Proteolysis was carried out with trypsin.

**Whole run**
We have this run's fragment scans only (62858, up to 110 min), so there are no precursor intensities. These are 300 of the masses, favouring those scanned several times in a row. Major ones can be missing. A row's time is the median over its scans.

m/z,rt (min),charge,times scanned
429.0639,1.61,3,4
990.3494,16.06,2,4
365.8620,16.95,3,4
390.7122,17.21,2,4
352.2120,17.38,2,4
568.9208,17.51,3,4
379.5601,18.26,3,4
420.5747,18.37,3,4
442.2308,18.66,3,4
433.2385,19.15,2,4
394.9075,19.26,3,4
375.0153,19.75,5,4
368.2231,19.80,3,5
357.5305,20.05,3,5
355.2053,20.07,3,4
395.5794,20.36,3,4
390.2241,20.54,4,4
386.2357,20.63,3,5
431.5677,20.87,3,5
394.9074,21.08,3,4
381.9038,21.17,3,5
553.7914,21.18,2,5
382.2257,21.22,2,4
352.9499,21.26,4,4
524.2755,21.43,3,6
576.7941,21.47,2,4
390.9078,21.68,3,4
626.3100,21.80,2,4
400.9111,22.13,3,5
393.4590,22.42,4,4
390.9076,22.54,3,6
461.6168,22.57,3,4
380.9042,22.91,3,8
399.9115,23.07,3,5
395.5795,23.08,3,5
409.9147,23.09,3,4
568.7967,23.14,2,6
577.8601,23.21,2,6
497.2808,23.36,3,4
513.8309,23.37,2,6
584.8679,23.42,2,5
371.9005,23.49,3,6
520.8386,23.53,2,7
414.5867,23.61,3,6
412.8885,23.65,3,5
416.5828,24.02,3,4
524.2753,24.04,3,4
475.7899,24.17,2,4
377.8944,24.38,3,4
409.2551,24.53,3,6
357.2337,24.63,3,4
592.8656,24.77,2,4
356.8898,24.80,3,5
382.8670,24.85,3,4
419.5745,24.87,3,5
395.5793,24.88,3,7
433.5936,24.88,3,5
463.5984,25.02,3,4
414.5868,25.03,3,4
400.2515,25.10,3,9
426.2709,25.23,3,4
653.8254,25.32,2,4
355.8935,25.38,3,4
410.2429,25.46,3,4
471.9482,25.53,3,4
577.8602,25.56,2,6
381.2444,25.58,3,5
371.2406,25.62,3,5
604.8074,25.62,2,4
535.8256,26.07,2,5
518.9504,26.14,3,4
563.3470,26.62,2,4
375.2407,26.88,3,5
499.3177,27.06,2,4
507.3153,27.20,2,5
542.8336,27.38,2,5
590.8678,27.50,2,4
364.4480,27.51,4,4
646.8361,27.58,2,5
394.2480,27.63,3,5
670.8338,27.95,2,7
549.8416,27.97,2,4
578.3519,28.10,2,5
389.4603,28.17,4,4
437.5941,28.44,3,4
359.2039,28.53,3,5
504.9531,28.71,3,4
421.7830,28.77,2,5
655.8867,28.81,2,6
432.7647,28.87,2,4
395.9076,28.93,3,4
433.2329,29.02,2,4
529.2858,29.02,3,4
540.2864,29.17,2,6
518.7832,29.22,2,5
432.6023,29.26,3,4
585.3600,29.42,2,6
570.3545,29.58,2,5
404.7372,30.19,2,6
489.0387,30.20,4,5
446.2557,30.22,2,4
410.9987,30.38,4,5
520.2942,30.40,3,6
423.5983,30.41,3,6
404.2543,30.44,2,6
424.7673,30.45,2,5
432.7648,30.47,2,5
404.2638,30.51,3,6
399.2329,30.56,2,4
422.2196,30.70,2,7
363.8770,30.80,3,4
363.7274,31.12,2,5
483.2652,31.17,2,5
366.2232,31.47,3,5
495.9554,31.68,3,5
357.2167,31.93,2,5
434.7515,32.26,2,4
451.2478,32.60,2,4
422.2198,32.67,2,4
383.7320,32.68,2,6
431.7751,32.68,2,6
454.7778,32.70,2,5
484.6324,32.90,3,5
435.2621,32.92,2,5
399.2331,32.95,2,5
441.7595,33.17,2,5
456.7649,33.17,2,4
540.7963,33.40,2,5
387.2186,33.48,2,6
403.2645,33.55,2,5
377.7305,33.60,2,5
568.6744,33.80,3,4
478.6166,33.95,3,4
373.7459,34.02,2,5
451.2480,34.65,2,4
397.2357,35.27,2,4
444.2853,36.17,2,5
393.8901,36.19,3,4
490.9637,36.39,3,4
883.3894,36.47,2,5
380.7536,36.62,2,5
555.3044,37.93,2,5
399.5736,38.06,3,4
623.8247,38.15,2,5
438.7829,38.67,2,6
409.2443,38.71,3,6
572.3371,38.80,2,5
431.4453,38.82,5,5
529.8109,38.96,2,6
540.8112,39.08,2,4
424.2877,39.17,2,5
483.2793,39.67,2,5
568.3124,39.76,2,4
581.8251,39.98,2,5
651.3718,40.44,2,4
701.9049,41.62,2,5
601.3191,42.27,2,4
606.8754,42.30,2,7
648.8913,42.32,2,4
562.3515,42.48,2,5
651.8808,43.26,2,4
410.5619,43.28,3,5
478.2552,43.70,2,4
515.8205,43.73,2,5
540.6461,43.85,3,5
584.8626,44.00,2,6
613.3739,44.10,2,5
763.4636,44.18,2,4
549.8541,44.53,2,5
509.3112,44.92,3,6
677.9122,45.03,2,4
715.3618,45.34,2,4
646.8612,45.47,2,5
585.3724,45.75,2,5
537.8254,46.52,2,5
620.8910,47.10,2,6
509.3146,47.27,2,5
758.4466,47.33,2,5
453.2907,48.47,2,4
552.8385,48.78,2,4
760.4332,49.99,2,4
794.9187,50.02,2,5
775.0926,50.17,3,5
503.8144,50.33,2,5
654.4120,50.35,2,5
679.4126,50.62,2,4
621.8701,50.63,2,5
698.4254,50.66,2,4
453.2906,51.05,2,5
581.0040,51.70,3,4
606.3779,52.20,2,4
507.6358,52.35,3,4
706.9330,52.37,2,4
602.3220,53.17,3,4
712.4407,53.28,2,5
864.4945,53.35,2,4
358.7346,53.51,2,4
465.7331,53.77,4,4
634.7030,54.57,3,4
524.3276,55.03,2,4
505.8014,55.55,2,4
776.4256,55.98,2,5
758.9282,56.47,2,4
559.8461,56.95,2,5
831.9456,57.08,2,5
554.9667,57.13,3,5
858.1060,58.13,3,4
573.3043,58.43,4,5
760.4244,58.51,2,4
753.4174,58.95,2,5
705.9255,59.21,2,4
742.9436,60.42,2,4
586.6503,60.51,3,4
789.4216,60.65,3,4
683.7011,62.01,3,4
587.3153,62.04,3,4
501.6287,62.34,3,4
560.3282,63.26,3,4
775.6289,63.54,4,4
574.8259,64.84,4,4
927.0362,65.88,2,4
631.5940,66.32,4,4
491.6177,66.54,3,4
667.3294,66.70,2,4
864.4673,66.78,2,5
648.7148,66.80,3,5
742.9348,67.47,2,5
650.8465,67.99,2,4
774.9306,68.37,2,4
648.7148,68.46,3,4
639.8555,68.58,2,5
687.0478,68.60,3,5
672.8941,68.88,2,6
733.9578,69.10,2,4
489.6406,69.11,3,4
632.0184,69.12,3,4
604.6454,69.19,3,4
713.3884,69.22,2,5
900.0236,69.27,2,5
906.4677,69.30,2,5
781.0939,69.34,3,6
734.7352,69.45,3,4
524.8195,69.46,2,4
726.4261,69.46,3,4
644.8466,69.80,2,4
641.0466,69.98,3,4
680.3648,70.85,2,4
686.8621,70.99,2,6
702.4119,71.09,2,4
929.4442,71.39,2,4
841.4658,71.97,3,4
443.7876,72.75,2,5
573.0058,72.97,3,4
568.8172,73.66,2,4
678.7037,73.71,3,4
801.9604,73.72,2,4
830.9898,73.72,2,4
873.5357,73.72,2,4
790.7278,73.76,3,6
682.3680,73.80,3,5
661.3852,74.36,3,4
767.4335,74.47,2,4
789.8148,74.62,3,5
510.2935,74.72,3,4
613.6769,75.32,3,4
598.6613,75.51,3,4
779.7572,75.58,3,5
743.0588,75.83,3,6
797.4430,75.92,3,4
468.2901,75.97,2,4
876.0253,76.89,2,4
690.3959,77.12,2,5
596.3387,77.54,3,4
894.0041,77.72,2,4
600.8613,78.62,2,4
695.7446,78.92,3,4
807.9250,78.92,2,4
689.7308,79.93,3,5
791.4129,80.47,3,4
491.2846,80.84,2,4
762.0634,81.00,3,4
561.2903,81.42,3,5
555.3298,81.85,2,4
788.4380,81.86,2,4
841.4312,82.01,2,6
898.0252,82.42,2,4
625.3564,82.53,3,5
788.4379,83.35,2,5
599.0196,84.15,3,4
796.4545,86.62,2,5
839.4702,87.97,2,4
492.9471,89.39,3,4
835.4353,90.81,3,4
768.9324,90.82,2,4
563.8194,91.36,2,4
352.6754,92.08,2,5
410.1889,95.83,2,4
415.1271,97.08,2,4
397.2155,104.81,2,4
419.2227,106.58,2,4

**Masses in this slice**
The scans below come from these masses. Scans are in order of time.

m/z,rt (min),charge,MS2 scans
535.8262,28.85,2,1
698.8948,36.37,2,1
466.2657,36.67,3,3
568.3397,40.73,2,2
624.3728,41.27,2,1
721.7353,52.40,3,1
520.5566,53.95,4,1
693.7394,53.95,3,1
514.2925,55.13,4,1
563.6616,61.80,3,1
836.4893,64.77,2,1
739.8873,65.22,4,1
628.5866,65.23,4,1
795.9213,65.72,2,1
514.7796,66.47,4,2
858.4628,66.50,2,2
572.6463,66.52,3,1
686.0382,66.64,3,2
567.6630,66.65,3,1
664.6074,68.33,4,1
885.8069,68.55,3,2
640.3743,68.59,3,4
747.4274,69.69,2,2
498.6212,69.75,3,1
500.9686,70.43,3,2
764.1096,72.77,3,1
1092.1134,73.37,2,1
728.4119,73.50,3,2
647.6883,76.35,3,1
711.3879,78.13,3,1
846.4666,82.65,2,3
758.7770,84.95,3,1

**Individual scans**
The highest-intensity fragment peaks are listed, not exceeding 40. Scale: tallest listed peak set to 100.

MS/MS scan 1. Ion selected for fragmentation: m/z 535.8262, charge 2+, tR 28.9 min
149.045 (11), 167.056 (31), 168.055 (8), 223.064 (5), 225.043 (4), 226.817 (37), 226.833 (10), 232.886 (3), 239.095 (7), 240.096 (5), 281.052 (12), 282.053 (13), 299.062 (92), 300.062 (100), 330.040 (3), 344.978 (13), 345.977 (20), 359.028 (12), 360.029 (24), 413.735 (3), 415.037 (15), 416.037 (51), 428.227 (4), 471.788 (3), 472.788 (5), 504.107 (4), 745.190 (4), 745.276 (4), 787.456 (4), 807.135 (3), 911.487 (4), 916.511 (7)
Possible sequences: none found

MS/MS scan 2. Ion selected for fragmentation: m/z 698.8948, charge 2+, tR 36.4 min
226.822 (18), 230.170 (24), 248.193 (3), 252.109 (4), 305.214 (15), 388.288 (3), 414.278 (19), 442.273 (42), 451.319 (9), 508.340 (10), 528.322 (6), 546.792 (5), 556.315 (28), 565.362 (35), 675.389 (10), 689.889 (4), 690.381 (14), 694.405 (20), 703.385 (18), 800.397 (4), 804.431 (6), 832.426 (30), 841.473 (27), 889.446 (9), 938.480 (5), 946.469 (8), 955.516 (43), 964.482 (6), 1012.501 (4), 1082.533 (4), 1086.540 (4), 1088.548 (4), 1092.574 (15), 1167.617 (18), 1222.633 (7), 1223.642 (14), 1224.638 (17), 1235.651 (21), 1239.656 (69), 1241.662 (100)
Possible sequences:
1. [TMTpro]-HNFEGGK[TMTpro]: 0.99
Fragment annotation: {"451.319": "y1", "508.340": "y2", "565.362": "y3", "694.405": "y4", "841.473": "y5", "955.516": "y6", "442.273": "b1", "556.315": "b2", "703.385": "b3", "832.426": "b4", "889.446": "b5", "946.469": "b6", "938.480": "y6-17", "414.278": "a1", "528.322": "a2", "675.389": "a3", "804.431": "a4", "689.889": "precursor-18(2+)", "690.381": "precursor-17(2+)", "305.214": "cleaved tag"}

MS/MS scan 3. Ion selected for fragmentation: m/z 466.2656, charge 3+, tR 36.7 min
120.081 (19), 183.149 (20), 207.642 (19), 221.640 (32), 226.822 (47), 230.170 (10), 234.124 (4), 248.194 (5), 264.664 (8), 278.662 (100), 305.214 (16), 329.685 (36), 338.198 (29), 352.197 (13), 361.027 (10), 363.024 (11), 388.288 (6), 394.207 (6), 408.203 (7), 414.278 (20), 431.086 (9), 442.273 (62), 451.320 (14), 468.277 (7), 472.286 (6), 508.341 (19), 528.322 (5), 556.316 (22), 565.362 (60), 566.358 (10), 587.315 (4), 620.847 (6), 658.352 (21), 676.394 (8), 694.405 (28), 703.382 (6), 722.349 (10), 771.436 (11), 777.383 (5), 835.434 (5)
Same neutral mass as scan 2, at another charge and at about the same time. The peaks in common include scan 2's b1, b2, b3, y1, y2, y3 and y4.
Possible sequences:
1. [TMTpro]-HNFEGGK[TMTpro]: 0.99
Fragment annotation: {"451.320": "y1", "508.341": "y2", "565.362": "y3", "694.405": "y4", "442.273": "b1", "221.640": "b1(2+)", "556.316": "b2", "278.662": "b2(2+)", "703.382": "b3", "352.197": "b3(2+)", "676.394": "y4-18", "408.203": "b4-17(2+)", "414.278": "a1", "528.322": "a2", "120.081": "F immonium", "305.214": "cleaved tag"}

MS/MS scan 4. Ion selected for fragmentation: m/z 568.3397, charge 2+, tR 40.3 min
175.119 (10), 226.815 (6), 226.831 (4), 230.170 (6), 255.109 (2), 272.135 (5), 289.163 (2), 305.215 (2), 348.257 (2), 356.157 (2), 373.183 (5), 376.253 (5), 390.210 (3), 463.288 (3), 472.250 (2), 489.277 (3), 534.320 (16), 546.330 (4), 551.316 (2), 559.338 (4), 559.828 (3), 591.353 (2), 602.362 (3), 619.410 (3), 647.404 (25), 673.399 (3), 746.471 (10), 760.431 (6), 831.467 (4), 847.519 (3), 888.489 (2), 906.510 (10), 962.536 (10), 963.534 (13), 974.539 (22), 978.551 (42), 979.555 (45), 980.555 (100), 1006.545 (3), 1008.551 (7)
Possible sequences:
1. [TMTpro]-ASAIVTNR: 0.99
Fragment annotation: {"175.119": "y1", "289.163": "y2", "390.210": "y3", "489.277": "y4", "602.362": "y5", "673.399": "y6", "760.431": "y7", "376.253": "b1", "463.288": "b2", "534.320": "b3", "647.404": "b4", "746.471": "b5", "847.519": "b6", "272.135": "y2-17", "373.183": "y3-17", "472.250": "y4-17", "348.257": "a1", "619.410": "a4", "559.338": "precursor-18(2+)", "559.828": "precursor-17(2+)", "305.215": "cleaved tag"}

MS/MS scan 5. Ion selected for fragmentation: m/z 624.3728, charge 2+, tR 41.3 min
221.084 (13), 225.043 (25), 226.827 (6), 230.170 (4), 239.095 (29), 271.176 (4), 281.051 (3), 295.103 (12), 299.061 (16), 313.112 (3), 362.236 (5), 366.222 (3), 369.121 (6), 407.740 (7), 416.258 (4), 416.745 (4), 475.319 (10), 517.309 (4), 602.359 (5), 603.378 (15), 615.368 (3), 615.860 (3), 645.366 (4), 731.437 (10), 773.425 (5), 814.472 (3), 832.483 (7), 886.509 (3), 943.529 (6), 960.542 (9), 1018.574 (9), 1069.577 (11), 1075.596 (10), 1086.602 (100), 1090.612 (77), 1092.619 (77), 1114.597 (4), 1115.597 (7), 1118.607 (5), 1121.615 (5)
Possible sequences:
1. [TMTpro]-GLQQTQIR: 0.99
Fragment annotation: {"416.258": "y3", "517.309": "y4", "645.366": "y5", "773.425": "y6", "886.509": "y7", "362.236": "b1", "475.319": "b2", "603.378": "b3", "731.437": "b4", "832.483": "b5", "960.542": "b6", "271.176": "y2-17", "814.472": "b5-18", "615.368": "precursor-18(2+)", "615.860": "precursor-17(2+)"}

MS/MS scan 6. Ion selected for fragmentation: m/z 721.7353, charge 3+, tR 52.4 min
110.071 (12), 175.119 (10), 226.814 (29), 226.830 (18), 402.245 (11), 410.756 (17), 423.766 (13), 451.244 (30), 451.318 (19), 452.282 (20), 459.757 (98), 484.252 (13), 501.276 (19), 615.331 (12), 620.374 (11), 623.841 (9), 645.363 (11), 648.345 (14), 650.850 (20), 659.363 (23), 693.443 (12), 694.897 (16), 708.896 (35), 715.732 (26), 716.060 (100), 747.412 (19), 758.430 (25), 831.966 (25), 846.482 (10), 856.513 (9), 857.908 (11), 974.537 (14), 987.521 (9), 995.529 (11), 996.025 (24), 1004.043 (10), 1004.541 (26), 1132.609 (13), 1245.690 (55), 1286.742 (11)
Possible sequences:
1. [TMTpro]-RRGEDISAGAVVFPAGTR: 0.99
Fragment annotation: {"175.119": "y1", "501.276": "y5", "648.345": "y6", "747.412": "y7", "846.482": "y8", "974.537": "y10", "1132.609": "y12", "1245.690": "y13", "402.245": "b4(2+)", "459.757": "b5(2+)", "623.841": "b9(2+)", "659.363": "b10(2+)", "708.896": "b11(2+)", "758.430": "b12(2+)", "831.966": "b13(2+)", "484.252": "y5-17", "451.244": "b5-17(2+)", "615.331": "b9-17(2+)", "650.850": "b10-17(2+)", "715.732": "precursor-18(3+)", "716.060": "precursor-17(3+)"}

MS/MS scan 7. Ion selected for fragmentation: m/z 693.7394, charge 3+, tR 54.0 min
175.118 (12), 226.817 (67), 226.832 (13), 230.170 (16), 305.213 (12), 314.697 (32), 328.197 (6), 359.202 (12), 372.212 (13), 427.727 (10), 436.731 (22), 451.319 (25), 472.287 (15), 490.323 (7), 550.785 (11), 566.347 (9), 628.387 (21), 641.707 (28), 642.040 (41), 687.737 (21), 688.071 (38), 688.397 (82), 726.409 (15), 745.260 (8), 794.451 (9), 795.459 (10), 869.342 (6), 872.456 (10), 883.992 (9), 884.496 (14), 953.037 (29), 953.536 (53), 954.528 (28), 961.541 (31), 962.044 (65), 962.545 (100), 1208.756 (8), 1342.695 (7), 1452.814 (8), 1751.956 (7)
Possible sequences:
1. [TMTpro]-K[TMTpro]IEIDEDRLPSR: 0.99
Fragment annotation: {"175.118": "y1", "359.202": "y3", "472.287": "y4", "628.387": "y5", "314.697": "y5(2+)", "372.212": "y6(2+)", "872.456": "y7", "436.731": "y7(2+)", "550.785": "y9(2+)", "1342.695": "y11", "490.323": "b3(2+)", "726.409": "b7(2+)", "427.727": "y7-18(2+)", "795.459": "b8-18(2+)", "687.737": "precursor-18(3+)", "305.213": "cleaved tag", "688.071": "precursor-18(3+) 13C"}

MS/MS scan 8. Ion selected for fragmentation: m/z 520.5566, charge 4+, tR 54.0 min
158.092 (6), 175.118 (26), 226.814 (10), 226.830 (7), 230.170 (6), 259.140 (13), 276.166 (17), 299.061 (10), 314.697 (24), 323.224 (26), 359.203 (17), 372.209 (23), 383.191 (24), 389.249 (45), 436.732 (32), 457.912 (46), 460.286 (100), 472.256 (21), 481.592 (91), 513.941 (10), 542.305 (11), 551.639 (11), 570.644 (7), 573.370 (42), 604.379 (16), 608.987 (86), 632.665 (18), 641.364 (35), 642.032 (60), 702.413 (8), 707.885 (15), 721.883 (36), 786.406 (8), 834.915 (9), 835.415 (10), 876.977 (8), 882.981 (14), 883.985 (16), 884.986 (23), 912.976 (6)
The same neutral mass as scan 7, at another charge and at about the same time. The peaks in common include scan 7's y1, y3, y5(2+), y6(2+) and y7(2+).
Possible sequences:
1. [TMTpro]-K[TMTpro]IEIDEDRLPSR: 0.90
Fragment annotation: {"175.118": "y1", "359.203": "y3", "314.697": "y5(2+)", "372.209": "y6(2+)", "436.732": "y7(2+)", "604.379": "b5(2+)", "158.092": "y1-17"}

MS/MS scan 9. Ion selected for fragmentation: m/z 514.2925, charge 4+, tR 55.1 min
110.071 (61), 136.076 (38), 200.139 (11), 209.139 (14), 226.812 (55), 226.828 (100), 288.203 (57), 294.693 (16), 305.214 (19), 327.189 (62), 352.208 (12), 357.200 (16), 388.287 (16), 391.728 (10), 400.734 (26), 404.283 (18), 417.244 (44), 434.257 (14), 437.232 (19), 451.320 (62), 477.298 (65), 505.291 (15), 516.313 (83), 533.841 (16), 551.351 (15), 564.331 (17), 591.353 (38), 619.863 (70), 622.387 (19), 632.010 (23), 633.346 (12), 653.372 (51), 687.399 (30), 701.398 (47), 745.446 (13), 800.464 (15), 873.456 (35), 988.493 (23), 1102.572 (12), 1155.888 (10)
Possible sequences:
1. [TMTpro]-ESK[TMTpro]LDGYHVEIR: 0.99
Fragment annotation: {"288.203": "y2", "417.244": "y3", "516.313": "y4", "653.372": "y5", "327.189": "y5(2+)", "873.456": "y7", "437.232": "y7(2+)", "988.493": "y8", "434.257": "b1", "477.298": "b3(2+)", "533.841": "b4(2+)", "591.353": "b5(2+)", "619.863": "b6(2+)", "701.398": "b7(2+)", "110.071": "H immonium", "136.076": "Y immonium", "305.214": "cleaved tag"}

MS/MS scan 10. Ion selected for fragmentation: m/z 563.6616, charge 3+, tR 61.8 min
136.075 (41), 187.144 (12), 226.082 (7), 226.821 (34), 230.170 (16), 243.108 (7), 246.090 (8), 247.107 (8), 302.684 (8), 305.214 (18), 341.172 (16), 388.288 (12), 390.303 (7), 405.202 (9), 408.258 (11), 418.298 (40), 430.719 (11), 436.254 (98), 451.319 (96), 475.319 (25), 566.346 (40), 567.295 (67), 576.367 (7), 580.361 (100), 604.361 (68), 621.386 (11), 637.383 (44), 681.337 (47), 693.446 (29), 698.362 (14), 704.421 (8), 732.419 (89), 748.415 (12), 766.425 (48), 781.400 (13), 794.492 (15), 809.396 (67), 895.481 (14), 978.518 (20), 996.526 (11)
Possible sequences:
1. [TMTpro]-IGEQYTIEK[TMTpro]: 0.99
Fragment annotation: {"451.319": "y1", "580.361": "y2", "693.446": "y3", "794.492": "y4", "418.298": "b1", "475.319": "b2", "604.361": "b3", "732.419": "b4", "895.481": "b5", "996.526": "b6", "978.518": "b6-18", "390.303": "a1", "576.367": "a3", "704.421": "a4", "136.075": "Y immonium", "305.214": "cleaved tag"}
Likely co-fragmented peptide: [TMTpro]-MMNQIEADK[TMTpro], charge 3, m/z 563.30; its peaks: y2 566.346, b2 567.295, y3 637.383, b3 681.337, y4 766.425, b4 809.396

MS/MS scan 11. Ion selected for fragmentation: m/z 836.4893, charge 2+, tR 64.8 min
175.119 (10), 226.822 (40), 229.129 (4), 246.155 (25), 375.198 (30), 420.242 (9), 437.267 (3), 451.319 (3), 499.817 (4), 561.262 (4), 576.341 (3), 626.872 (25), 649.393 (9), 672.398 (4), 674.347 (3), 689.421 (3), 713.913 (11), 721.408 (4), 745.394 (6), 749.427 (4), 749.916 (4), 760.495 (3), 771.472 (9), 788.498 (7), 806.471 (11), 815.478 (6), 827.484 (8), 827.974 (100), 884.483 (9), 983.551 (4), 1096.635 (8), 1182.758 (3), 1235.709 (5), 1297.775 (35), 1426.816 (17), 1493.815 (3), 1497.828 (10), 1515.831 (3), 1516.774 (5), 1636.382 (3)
Possible sequences:
1. [TMTpro]-DRLVPIIADEAR: 0.99
Fragment annotation: {"175.119": "y1", "246.155": "y2", "375.198": "y3", "561.262": "y5", "674.347": "y6", "884.483": "y8", "983.551": "y9", "1096.635": "y10", "626.872": "y11(2+)", "420.242": "b1", "576.341": "b2", "689.421": "b3", "788.498": "b4", "499.817": "b6(2+)", "1182.758": "b8", "1297.775": "b9", "649.393": "b9(2+)", "1426.816": "b10", "713.913": "b10(2+)", "749.427": "b11(2+)", "229.129": "y2-17", "1235.709": "y11-17", "672.398": "b3-17", "771.472": "b4-17", "760.495": "a4", "827.484": "precursor-18(2+)", "827.974": "precursor-17(2+)"}

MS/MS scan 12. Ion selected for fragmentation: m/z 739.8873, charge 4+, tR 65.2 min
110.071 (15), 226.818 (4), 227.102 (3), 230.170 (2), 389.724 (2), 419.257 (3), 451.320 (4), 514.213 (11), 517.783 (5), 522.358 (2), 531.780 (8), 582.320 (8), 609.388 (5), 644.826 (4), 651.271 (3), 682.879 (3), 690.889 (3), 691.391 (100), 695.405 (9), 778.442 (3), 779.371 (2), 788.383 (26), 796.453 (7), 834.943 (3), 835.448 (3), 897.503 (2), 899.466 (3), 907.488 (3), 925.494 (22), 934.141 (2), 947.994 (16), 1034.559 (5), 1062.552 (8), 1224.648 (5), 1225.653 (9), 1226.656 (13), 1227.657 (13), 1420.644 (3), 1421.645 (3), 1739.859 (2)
Possible sequences:
1. [TMTpro]-NYLTEHPEATDPRDYLQSAK[TMTpro]: 0.99
Fragment annotation: {"451.320": "y1", "522.358": "y2", "609.388": "y3", "691.391": "y9(2+)", "834.943": "y12(2+)", "899.466": "y13(2+)", "947.994": "y14(2+)", "419.257": "b1", "582.320": "b2", "695.405": "b3", "796.453": "b4", "925.494": "b5", "1062.552": "b6", "531.780": "b6(2+)", "644.826": "b8(2+)", "788.383": "b11(2+)", "682.879": "y9-17(2+)", "778.442": "b4-18", "907.488": "b5-18", "779.371": "b11-18(2+)", "897.503": "a5", "1034.559": "a6", "227.102": "int. PE", "514.213": "int. PEATD", "110.071": "H immonium", "835.448": "y12(2+) 13C"}

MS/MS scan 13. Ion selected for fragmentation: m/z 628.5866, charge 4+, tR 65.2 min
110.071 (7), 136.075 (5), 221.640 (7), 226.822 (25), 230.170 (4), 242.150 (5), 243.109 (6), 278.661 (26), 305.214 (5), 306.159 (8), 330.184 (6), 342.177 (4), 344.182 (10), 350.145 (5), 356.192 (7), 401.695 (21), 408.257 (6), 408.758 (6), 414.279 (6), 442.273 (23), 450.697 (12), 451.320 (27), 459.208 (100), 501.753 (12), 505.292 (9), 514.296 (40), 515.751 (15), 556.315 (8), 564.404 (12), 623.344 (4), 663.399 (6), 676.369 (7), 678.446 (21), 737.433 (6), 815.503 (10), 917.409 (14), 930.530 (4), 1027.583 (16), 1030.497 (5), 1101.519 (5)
Possible sequences:
1. [TMTpro]-HNMDDILQNVPN[Deamidated]HNIK[TMTpro]: 0.99
Fragment annotation: {"451.320": "y1", "564.404": "y2", "678.446": "y3", "815.503": "y4", "408.257": "y4(2+)", "930.530": "y5", "1027.583": "y6", "514.296": "y6(2+)", "442.273": "b1", "221.640": "b1(2+)", "556.315": "b2", "278.661": "b2(2+)", "344.182": "b3(2+)", "401.695": "b4(2+)", "917.409": "b5", "459.208": "b5(2+)", "1030.497": "b6", "515.751": "b6(2+)", "676.369": "y9-17(2+)", "450.697": "b5-17(2+)", "414.279": "a1", "242.150": "int. LQ", "243.109": "int. QN", "342.177": "int. QNV", "350.145": "int. PN[Deamidated]H", "356.192": "int. LQN", "110.071": "H immonium", "305.214": "cleaved tag", "408.758": "y4(2+) 13C"}

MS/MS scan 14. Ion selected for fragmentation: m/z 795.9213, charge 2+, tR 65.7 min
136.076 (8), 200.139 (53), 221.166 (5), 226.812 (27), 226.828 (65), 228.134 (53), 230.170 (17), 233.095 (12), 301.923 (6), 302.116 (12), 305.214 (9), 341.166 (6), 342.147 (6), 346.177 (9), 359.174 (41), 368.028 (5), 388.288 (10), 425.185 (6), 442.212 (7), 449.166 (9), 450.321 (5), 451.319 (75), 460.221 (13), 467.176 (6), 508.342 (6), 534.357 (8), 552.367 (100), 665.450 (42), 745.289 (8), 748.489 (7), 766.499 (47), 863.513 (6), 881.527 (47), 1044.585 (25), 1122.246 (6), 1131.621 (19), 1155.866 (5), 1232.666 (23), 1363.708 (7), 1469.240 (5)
Possible sequences:
1. NLMTSYDTLTK[TMTpro]: 0.99
Fragment annotation: {"451.319": "y1", "552.367": "y2", "665.450": "y3", "766.499": "y4", "881.527": "y5", "1044.585": "y6", "1131.621": "y7", "1232.666": "y8", "1363.708": "y9", "228.134": "b2", "359.174": "b3", "460.221": "b4", "534.357": "y2-18", "748.489": "y4-18", "863.513": "y5-18", "341.166": "b3-18", "342.147": "b3-17", "442.212": "b4-18", "200.139": "a2", "233.095": "int. MT", "346.177": "int. LMT", "467.176": "int. TSYD", "136.076": "Y immonium", "305.214": "cleaved tag"}

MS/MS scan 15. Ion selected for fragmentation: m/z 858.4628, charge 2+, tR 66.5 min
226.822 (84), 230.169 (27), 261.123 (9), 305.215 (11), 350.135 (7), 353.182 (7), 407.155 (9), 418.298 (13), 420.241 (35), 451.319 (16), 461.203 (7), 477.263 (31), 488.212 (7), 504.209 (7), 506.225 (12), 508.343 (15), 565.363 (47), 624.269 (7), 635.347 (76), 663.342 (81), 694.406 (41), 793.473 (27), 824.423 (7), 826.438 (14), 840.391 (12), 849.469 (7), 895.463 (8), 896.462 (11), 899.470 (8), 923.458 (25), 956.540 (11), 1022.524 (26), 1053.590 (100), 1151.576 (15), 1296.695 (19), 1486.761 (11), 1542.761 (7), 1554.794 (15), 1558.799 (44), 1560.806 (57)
Possible sequences:
1. [TMTpro]-DGWPYVEGGK[TMTpro]: 0.99
Fragment annotation: {"451.319": "y1", "508.343": "y2", "565.363": "y3", "694.406": "y4", "793.473": "y5", "956.540": "y6", "1053.590": "y7", "1296.695": "y9", "420.241": "b1", "477.263": "b2", "663.342": "b3", "923.458": "b5", "1022.524": "b6", "1151.576": "b7", "635.347": "a3", "895.463": "a5", "261.123": "int. PY", "305.215": "cleaved tag"}

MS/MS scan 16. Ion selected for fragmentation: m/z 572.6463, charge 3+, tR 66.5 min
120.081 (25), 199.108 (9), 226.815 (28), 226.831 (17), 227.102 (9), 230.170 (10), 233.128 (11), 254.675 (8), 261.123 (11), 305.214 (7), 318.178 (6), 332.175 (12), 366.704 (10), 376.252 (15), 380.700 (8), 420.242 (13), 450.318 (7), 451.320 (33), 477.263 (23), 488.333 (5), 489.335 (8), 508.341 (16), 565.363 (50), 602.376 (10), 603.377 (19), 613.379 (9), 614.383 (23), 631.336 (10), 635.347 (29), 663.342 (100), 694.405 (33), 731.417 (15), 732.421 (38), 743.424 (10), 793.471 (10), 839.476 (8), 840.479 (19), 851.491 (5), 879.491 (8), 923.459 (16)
The same neutral mass as scan 15, at another charge and at about the same time. Shared peaks include scan 15's b2, b3, b5, y1, y2, y3, y4 and y5.
Possible sequences:
1. [TMTpro]-DGWPYVEGGK[TMTpro]: 0.99
Fragment annotation: {"451.320": "y1", "508.341": "y2", "254.675": "y2(2+)", "565.363": "y3", "694.405": "y4", "793.471": "y5", "420.242": "b1", "477.263": "b2", "663.342": "b3", "923.459": "b5", "635.347": "a3", "233.128": "int. PY-28", "261.123": "int. PY", "305.214": "cleaved tag"}

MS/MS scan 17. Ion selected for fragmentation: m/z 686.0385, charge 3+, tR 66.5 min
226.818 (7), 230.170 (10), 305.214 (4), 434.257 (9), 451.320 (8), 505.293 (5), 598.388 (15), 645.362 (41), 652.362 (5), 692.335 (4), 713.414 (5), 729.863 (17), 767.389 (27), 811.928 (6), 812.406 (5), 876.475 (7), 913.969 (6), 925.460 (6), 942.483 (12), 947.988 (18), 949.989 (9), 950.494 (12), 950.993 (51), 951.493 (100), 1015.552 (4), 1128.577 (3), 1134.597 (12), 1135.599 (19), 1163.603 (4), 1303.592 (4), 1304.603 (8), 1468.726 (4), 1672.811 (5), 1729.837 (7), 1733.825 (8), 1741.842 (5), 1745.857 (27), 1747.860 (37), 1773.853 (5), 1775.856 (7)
Possible sequences:
1. [TMTpro]-EAFDTGVRYDFK[TMTpro]: 0.99
Fragment annotation: {"451.320": "y1", "598.388": "y2", "713.414": "y3", "876.475": "y4", "645.362": "y8(2+)", "811.928": "y11(2+)", "434.257": "b1", "505.293": "b2", "652.362": "b3", "767.389": "b4", "925.460": "b6", "729.863": "b10(2+)", "1015.552": "y5-17", "1163.603": "b8-17", "305.214": "cleaved tag"}

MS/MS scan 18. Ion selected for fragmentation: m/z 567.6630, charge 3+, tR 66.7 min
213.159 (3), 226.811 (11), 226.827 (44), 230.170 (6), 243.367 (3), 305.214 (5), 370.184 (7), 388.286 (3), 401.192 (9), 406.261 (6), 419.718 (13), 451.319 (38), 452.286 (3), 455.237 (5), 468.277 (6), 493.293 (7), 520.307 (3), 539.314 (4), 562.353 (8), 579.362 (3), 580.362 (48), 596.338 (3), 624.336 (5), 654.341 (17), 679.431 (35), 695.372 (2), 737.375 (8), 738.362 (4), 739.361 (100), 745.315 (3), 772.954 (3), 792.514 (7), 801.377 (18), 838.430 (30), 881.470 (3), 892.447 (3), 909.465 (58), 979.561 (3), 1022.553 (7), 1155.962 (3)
Possible sequences:
1. [TMTpro]-TSMDVAIVEK[TMTpro]: 0.99
Fragment annotation: {"451.319": "y1", "580.362": "y2", "679.431": "y3", "792.514": "y4", "406.261": "b1", "493.293": "b2", "624.336": "b3", "739.361": "b4", "838.430": "b5", "909.465": "b6", "1022.553": "b7", "562.353": "y2-18", "596.338": "a3", "881.470": "a6", "213.159": "int. IV", "305.214": "cleaved tag"}

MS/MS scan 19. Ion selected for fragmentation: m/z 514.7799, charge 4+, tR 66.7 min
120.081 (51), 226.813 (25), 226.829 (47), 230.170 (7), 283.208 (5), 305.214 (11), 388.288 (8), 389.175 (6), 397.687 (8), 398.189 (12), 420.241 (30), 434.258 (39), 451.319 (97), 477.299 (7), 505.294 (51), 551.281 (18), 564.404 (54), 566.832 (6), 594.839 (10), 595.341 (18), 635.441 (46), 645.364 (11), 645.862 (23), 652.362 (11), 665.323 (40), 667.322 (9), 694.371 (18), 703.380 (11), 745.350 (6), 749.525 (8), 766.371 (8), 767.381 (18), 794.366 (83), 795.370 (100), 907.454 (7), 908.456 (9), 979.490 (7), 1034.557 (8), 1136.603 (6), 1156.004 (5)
The same neutral mass as scan 17, in a different charge state and at about the same time. Recurring here: that scan's b1, b2, b3, y1 and y8(2+).
Possible sequences:
1. [TMTpro]-EAFDTGVRYDFK[TMTpro]: 0.99
Fragment annotation: {"451.319": "y1", "594.839": "y7(2+)", "645.364": "y8(2+)", "434.258": "b1", "505.294": "b2", "652.362": "b3", "907.454": "b6-18", "477.299": "a2", "120.081": "F immonium", "305.214": "cleaved tag"}

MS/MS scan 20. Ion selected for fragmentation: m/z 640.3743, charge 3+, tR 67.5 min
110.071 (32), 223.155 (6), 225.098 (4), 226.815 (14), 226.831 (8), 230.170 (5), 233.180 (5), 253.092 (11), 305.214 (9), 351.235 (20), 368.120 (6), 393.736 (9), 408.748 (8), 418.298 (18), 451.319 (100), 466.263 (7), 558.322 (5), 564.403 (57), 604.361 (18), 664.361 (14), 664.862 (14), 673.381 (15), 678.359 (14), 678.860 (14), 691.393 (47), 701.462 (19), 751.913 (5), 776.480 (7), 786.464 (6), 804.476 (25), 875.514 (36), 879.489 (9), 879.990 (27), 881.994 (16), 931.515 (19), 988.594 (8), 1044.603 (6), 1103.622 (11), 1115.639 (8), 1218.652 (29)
Possible sequences:
1. [TMTpro]-LGESIAIDDHIK[TMTpro]: 0.99
Fragment annotation: {"451.319": "y1", "564.403": "y2", "701.462": "y3", "351.235": "y3(2+)", "408.748": "y4(2+)", "931.515": "y5", "466.263": "y5(2+)", "1044.603": "y6", "1115.639": "y7", "558.322": "y7(2+)", "418.298": "b1", "604.361": "b3", "691.393": "b4", "804.476": "b5", "875.514": "b6", "988.594": "b7", "1103.622": "b8", "1218.652": "b9", "678.359": "b10(2+)", "673.381": "b4-18", "786.464": "b5-18", "776.480": "a5", "225.098": "int. DH-28", "253.092": "int. DH", "368.120": "int. DDH", "110.071": "H immonium", "305.214": "cleaved tag", "678.860": "b10(2+) 13C"}

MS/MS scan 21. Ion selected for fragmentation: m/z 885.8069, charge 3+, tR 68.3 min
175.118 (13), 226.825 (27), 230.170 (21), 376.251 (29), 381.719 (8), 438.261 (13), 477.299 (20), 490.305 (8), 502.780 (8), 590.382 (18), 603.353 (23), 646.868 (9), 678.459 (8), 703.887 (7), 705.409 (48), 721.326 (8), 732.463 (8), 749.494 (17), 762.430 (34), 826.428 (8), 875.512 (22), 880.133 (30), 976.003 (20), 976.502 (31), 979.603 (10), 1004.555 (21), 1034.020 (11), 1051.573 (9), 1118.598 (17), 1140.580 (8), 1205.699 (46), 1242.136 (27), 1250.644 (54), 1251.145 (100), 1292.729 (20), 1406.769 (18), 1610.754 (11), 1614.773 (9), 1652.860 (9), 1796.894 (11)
Possible sequences:
1. [TMTpro]-ATIDGLENMNSPEMVAAK[TMTpro]R: 0.99
Fragment annotation: {"175.118": "y1", "678.459": "y3", "749.494": "y4", "979.603": "y6", "490.305": "y6(2+)", "1205.699": "y8", "603.353": "y8(2+)", "1292.729": "y9", "646.868": "y9(2+)", "1406.769": "y10", "703.887": "y10(2+)", "826.428": "y12(2+)", "976.003": "y15(2+)", "1140.580": "y18(2+)", "376.251": "b1", "477.299": "b2", "590.382": "b3", "705.409": "b4", "762.430": "b5", "875.512": "b6", "1004.555": "b7", "1118.598": "b8", "732.463": "y4-17", "880.133": "precursor-17(3+)", "976.502": "y15(2+) 13C"}

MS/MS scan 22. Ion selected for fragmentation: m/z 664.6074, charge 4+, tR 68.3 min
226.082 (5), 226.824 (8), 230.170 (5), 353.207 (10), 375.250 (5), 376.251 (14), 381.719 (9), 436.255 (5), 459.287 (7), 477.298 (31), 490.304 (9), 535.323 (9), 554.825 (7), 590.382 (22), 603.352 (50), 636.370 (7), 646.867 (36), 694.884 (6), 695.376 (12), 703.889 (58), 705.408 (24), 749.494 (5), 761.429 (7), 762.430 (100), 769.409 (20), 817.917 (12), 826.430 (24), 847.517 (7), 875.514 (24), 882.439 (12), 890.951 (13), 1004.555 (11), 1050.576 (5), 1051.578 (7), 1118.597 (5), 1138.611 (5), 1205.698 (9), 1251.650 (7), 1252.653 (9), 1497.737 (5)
Same neutral mass as scan 21, at another charge and at about the same time. The peaks in common include that scan's b8, y4, y6(2+), y8, y8(2+), y9(2+), y10(2+) and y12(2+).
Possible sequences:
1. [TMTpro]-ATIDGLENMNSPEMVAAK[TMTpro]R: 0.99
Fragment annotation: {"226.824": "y3(3+)", "749.494": "y4", "375.250": "y4(2+)", "490.304": "y6(2+)", "554.825": "y7(2+)", "1205.698": "y8", "603.352": "y8(2+)", "646.867": "y9(2+)", "703.889": "y10(2+)", "769.409": "y11(2+)", "826.430": "y12(2+)", "890.951": "y13(2+)", "376.251": "b1", "477.298": "b2", "590.382": "b3", "705.408": "b4", "762.430": "b5", "875.514": "b6", "1004.555": "b7", "1118.597": "b8", "694.884": "y10-18(2+)", "695.376": "y10-17(2+)", "817.917": "y12-17(2+)", "882.439": "y13-17(2+)", "459.287": "b2-18", "847.517": "a6"}

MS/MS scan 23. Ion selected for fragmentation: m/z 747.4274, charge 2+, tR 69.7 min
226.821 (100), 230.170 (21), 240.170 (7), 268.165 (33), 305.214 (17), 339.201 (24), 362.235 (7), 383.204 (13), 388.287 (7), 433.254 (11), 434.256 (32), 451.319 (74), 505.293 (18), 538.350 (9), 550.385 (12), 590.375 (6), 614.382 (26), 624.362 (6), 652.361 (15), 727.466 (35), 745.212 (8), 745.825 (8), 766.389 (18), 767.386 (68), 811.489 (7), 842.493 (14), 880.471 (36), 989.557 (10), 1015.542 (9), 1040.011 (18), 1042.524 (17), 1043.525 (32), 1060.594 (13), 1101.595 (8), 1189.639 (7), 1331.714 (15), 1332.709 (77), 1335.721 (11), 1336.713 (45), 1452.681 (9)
Possible sequences:
1. [TMTpro]-EAFDLYK[TMTpro]: 0.99
Fragment annotation: {"451.319": "y1", "614.382": "y2", "727.466": "y3", "842.493": "y4", "989.557": "y5", "1060.594": "y6", "434.256": "b1", "505.293": "b2", "652.361": "b3", "767.386": "b4", "880.471": "b5", "1043.525": "b6", "624.362": "a3", "1015.542": "a6", "305.214": "cleaved tag"}

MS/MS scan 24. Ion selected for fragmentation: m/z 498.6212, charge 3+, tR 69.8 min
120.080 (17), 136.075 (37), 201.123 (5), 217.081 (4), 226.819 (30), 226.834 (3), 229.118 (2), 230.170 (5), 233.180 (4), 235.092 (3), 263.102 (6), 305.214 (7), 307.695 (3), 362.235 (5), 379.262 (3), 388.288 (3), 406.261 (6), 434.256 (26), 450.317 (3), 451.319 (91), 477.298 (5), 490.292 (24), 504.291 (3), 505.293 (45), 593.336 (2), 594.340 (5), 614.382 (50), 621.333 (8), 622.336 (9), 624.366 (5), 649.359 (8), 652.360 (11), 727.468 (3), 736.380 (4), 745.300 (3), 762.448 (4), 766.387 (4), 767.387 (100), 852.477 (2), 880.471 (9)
Same neutral mass as scan 23, at another charge and at about the same time. Recurring here: that scan's b1, b2, b3, b4, b5, y1, y2 and y3.
Possible sequences:
1. [TMTpro]-EAFDLYK[TMTpro]: 0.99
Fragment annotation: {"451.319": "y1", "614.382": "y2", "307.695": "y2(2+)", "727.468": "y3", "434.256": "b1", "505.293": "b2", "652.360": "b3", "767.387": "b4", "880.471": "b5", "406.261": "a1", "477.298": "a2", "624.366": "a3", "852.477": "a5", "201.123": "int. DL-28", "229.118": "int. DL", "263.102": "int. FD", "120.080": "F immonium", "136.075": "Y immonium", "305.214": "cleaved tag"}

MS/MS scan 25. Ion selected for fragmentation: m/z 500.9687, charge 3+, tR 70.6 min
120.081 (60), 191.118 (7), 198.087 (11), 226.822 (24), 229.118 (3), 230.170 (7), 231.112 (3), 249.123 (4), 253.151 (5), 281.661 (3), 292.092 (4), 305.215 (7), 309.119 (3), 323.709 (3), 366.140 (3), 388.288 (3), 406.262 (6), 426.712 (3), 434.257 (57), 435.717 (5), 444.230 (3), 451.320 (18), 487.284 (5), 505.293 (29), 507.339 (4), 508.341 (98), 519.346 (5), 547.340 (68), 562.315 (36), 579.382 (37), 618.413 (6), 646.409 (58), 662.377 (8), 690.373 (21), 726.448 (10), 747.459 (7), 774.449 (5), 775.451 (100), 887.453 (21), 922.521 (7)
Possible sequences:
1. [TMTpro]-ELVEFAGK[TMTpro]: 0.99
Fragment annotation: {"451.320": "y1", "508.341": "y2", "579.382": "y3", "726.448": "y4", "434.257": "b1", "547.340": "b2", "646.409": "b3", "775.451": "b4", "922.521": "b5", "406.262": "a1", "519.346": "a2", "618.413": "a3", "747.459": "a4", "229.118": "int. VE", "120.081": "F immonium", "305.215": "cleaved tag"}

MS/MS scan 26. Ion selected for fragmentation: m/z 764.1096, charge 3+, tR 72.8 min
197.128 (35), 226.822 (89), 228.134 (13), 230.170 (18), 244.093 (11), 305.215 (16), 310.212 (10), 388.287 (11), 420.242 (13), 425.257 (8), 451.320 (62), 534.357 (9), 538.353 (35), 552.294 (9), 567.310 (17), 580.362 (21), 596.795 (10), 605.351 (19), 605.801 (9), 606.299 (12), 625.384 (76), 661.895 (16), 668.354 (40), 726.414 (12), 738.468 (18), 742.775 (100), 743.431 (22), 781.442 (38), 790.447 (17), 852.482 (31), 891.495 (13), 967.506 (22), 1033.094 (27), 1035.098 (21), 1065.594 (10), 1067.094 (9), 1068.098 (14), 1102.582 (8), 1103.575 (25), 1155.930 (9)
Possible sequences:
1. [TMTpro]-DVEK[TMTpro]ELEQLM[Oxidation]K[TMTpro]: 0.99
Fragment annotation: {"451.320": "y1", "420.242": "b1", "605.351": "b5(2+)", "661.895": "b6(2+)", "726.414": "b7(2+)", "790.447": "b8(2+)", "534.357": "y2-64", "781.442": "b8-18(2+)", "742.775": "precursor-64(3+)", "305.215": "cleaved tag"}

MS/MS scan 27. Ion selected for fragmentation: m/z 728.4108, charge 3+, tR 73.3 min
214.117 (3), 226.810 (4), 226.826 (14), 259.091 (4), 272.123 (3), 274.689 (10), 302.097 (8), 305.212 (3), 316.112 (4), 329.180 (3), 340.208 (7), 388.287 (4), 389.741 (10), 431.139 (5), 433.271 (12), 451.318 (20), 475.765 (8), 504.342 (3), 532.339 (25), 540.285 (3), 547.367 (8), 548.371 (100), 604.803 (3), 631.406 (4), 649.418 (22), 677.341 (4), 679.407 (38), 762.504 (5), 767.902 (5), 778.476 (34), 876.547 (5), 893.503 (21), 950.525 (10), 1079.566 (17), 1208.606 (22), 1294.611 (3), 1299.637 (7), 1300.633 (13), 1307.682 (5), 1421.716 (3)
Possible sequences:
1. [TMTpro]-QVFVDGEEVNLTPK[TMTpro]: 0.99
Fragment annotation: {"451.318": "y1", "548.371": "y2", "274.689": "y2(2+)", "649.418": "y3", "762.504": "y4", "876.547": "y5", "433.271": "b1", "532.339": "b2", "679.407": "b3", "778.476": "b4", "893.503": "b5", "950.525": "b6", "1079.566": "b7", "1208.606": "b8", "1307.682": "b9", "1421.716": "b10", "631.406": "y3-18", "504.342": "a2", "214.117": "int. VN", "259.091": "int. EE", "272.123": "int. VDG", "302.097": "int. DGE", "316.112": "int. GEE", "329.180": "int. NLT", "431.139": "int. DGEE", "305.212": "cleaved tag"}

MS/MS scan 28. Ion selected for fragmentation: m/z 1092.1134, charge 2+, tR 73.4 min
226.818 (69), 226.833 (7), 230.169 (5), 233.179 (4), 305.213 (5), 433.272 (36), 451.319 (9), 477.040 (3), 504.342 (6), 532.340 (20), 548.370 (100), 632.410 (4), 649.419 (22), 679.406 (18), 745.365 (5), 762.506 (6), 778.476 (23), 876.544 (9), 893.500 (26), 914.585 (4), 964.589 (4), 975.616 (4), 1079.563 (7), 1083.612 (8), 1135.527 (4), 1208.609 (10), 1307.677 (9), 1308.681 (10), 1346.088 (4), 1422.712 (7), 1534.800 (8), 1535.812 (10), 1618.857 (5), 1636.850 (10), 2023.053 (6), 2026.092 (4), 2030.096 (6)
The same neutral mass as scan 27, in a different charge state and at about the same time. Shared peaks include scan 27's b7, b8, b9, y1, y2, y3, y4 and y5.
Possible sequences:
1. [TMTpro]-QVFVDGEEVNLTPK[TMTpro]: 0.99
Fragment annotation: {"451.319": "y1", "548.370": "y2", "649.419": "y3", "762.506": "y4", "876.544": "y5", "975.616": "y6", "433.272": "b1", "532.340": "b2", "679.406": "b3", "778.476": "b4", "893.500": "b5", "1079.563": "b7", "1208.609": "b8", "1307.677": "b9", "1534.800": "b11", "504.342": "a2", "305.213": "cleaved tag", "1308.681": "b9 13C", "1535.812": "b11 13C"}

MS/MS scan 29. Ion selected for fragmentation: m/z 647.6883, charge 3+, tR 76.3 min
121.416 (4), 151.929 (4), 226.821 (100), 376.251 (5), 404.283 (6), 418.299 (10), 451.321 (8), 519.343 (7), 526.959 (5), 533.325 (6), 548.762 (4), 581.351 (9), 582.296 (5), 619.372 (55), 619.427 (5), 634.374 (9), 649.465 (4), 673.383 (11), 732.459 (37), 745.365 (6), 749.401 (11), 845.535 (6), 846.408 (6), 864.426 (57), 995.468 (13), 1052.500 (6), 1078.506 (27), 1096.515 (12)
Possible sequences:
1. [TMTpro]-LTDDDMTIIE[Dehydrated]GK[TMTpro]: 0.90
Fragment annotation: {"451.321": "y1", "619.372": "y3", "732.459": "y4", "845.535": "y5", "418.299": "b1", "519.343": "b2", "634.374": "b3", "749.401": "b4", "864.426": "b5", "995.468": "b6", "1096.515": "b7", "1078.506": "b7-18"}

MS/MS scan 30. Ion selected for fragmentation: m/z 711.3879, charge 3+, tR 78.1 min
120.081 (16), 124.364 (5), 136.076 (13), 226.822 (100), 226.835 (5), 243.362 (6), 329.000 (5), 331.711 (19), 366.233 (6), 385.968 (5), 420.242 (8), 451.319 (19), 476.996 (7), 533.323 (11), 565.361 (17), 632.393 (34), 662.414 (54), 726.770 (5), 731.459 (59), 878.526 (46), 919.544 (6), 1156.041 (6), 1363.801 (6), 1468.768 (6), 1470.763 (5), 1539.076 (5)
Possible sequences:
1. [TMTpro]-DIVVFYAEGGDPNK[TMTpro]: 0.99
Fragment annotation: {"451.319": "y1", "565.361": "y2", "662.414": "y3", "331.711": "y3(2+)", "420.242": "b1", "533.323": "b2", "632.393": "b3", "731.459": "b4", "878.526": "b5", "120.081": "F immonium", "136.076": "Y immonium"}

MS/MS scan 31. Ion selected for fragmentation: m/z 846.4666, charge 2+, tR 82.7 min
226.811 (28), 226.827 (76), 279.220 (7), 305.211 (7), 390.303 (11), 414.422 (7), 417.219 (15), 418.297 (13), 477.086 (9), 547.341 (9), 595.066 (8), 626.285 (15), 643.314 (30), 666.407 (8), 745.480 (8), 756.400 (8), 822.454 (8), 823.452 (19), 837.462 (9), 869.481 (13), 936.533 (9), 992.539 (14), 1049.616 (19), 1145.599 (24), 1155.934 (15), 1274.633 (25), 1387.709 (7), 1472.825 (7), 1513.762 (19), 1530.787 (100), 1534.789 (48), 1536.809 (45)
Possible sequences:
1. [TMTpro]-IEFELLPEGANR: 0.99
Fragment annotation: {"417.219": "y4", "643.314": "y6", "756.400": "y7", "869.481": "y8", "1145.599": "y10", "1274.633": "y11", "418.297": "b1", "547.341": "b2", "823.452": "b4", "936.533": "b5", "1049.616": "b6", "626.285": "y6-17", "390.303": "a1", "666.407": "a3", "837.462": "precursor-18(2+)"}

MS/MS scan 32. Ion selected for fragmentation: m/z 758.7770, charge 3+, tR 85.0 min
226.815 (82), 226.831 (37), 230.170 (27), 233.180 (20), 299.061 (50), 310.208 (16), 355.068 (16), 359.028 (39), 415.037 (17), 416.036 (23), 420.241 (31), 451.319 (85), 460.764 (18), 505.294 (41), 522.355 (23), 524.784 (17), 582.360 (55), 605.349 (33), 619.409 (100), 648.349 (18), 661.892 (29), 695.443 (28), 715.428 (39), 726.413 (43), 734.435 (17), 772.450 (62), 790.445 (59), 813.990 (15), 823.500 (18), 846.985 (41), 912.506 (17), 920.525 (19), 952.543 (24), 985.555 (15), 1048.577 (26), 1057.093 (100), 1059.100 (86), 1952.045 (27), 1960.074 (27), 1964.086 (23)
Against scan 26, this peptide measures about 16.00 Da lighter. The peaks in common include that scan's b1, b5(2+), b6(2+), b7(2+), b8(2+) and y1.
Possible sequences:
1. [TMTpro]-DVEK[TMTpro]ELEQLMK[TMTpro]: 0.99
Fragment annotation: {"451.319": "y1", "582.360": "y2", "695.443": "y3", "823.500": "y4", "952.543": "y5", "813.990": "y8(2+)", "420.241": "b1", "648.349": "b3", "605.349": "b5(2+)", "661.892": "b6(2+)", "726.413": "b7(2+)", "790.445": "b8(2+)", "846.985": "b9(2+)", "912.506": "b10(2+)"}

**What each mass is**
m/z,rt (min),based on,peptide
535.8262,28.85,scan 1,no label
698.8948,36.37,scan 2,[TMTpro]-HNFEGGK[TMTpro]
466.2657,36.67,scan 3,[TMTpro]-HNFEGGK[TMTpro]
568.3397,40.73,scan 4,[TMTpro]-ASAIVTNR
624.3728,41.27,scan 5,[TMTpro]-GLQQTQIR
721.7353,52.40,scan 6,[TMTpro]-RRGEDISAGAVVFPAGTR
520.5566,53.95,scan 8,[TMTpro]-K[TMTpro]IEIDEDRLPSR
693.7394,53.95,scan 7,[TMTpro]-K[TMTpro]IEIDEDRLPSR
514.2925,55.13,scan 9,[TMTpro]-ESK[TMTpro]LDGYHVEIR
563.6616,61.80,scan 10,[TMTpro]-IGEQYTIEK[TMTpro]
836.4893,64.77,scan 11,[TMTpro]-DRLVPIIADEAR
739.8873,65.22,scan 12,[TMTpro]-NYLTEHPEATDPRDYLQSAK[TMTpro]
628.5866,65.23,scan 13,[TMTpro]-HNMDDILQNVPN[Deamidated]HNIK[TMTpro]
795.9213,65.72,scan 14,NLMTSYDTLTK[TMTpro]
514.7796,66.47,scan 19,[TMTpro]-EAFDTGVRYDFK[TMTpro]
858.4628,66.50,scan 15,[TMTpro]-DGWPYVEGGK[TMTpro]
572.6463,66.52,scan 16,[TMTpro]-DGWPYVEGGK[TMTpro]
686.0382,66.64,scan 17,[TMTpro]-EAFDTGVRYDFK[TMTpro]
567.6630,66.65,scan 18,[TMTpro]-TSMDVAIVEK[TMTpro]
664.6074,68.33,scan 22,[TMTpro]-ATIDGLENMNSPEMVAAK[TMTpro]R
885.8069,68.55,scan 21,[TMTpro]-ATIDGLENMNSPEMVAAK[TMTpro]R
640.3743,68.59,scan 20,[TMTpro]-LGESIAIDDHIK[TMTpro]
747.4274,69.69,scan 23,[TMTpro]-EAFDLYK[TMTpro]
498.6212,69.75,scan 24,[TMTpro]-EAFDLYK[TMTpro]
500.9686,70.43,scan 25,[TMTpro]-ELVEFAGK[TMTpro]
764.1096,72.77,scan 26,[TMTpro]-DVEK[TMTpro]ELEQLM[Oxidation]K[TMTpro]
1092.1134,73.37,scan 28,[TMTpro]-QVFVDGEEVNLTPK[TMTpro]
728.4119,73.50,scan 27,[TMTpro]-QVFVDGEEVNLTPK[TMTpro]
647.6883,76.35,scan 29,[TMTpro]-LTDDDMTIIE[Dehydrated]GK[TMTpro]
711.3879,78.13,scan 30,[TMTpro]-DIVVFYAEGGDPNK[TMTpro]
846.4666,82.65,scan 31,[TMTpro]-IEFELLPEGANR
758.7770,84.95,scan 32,[TMTpro]-DVEK[TMTpro]ELEQLMK[TMTpro]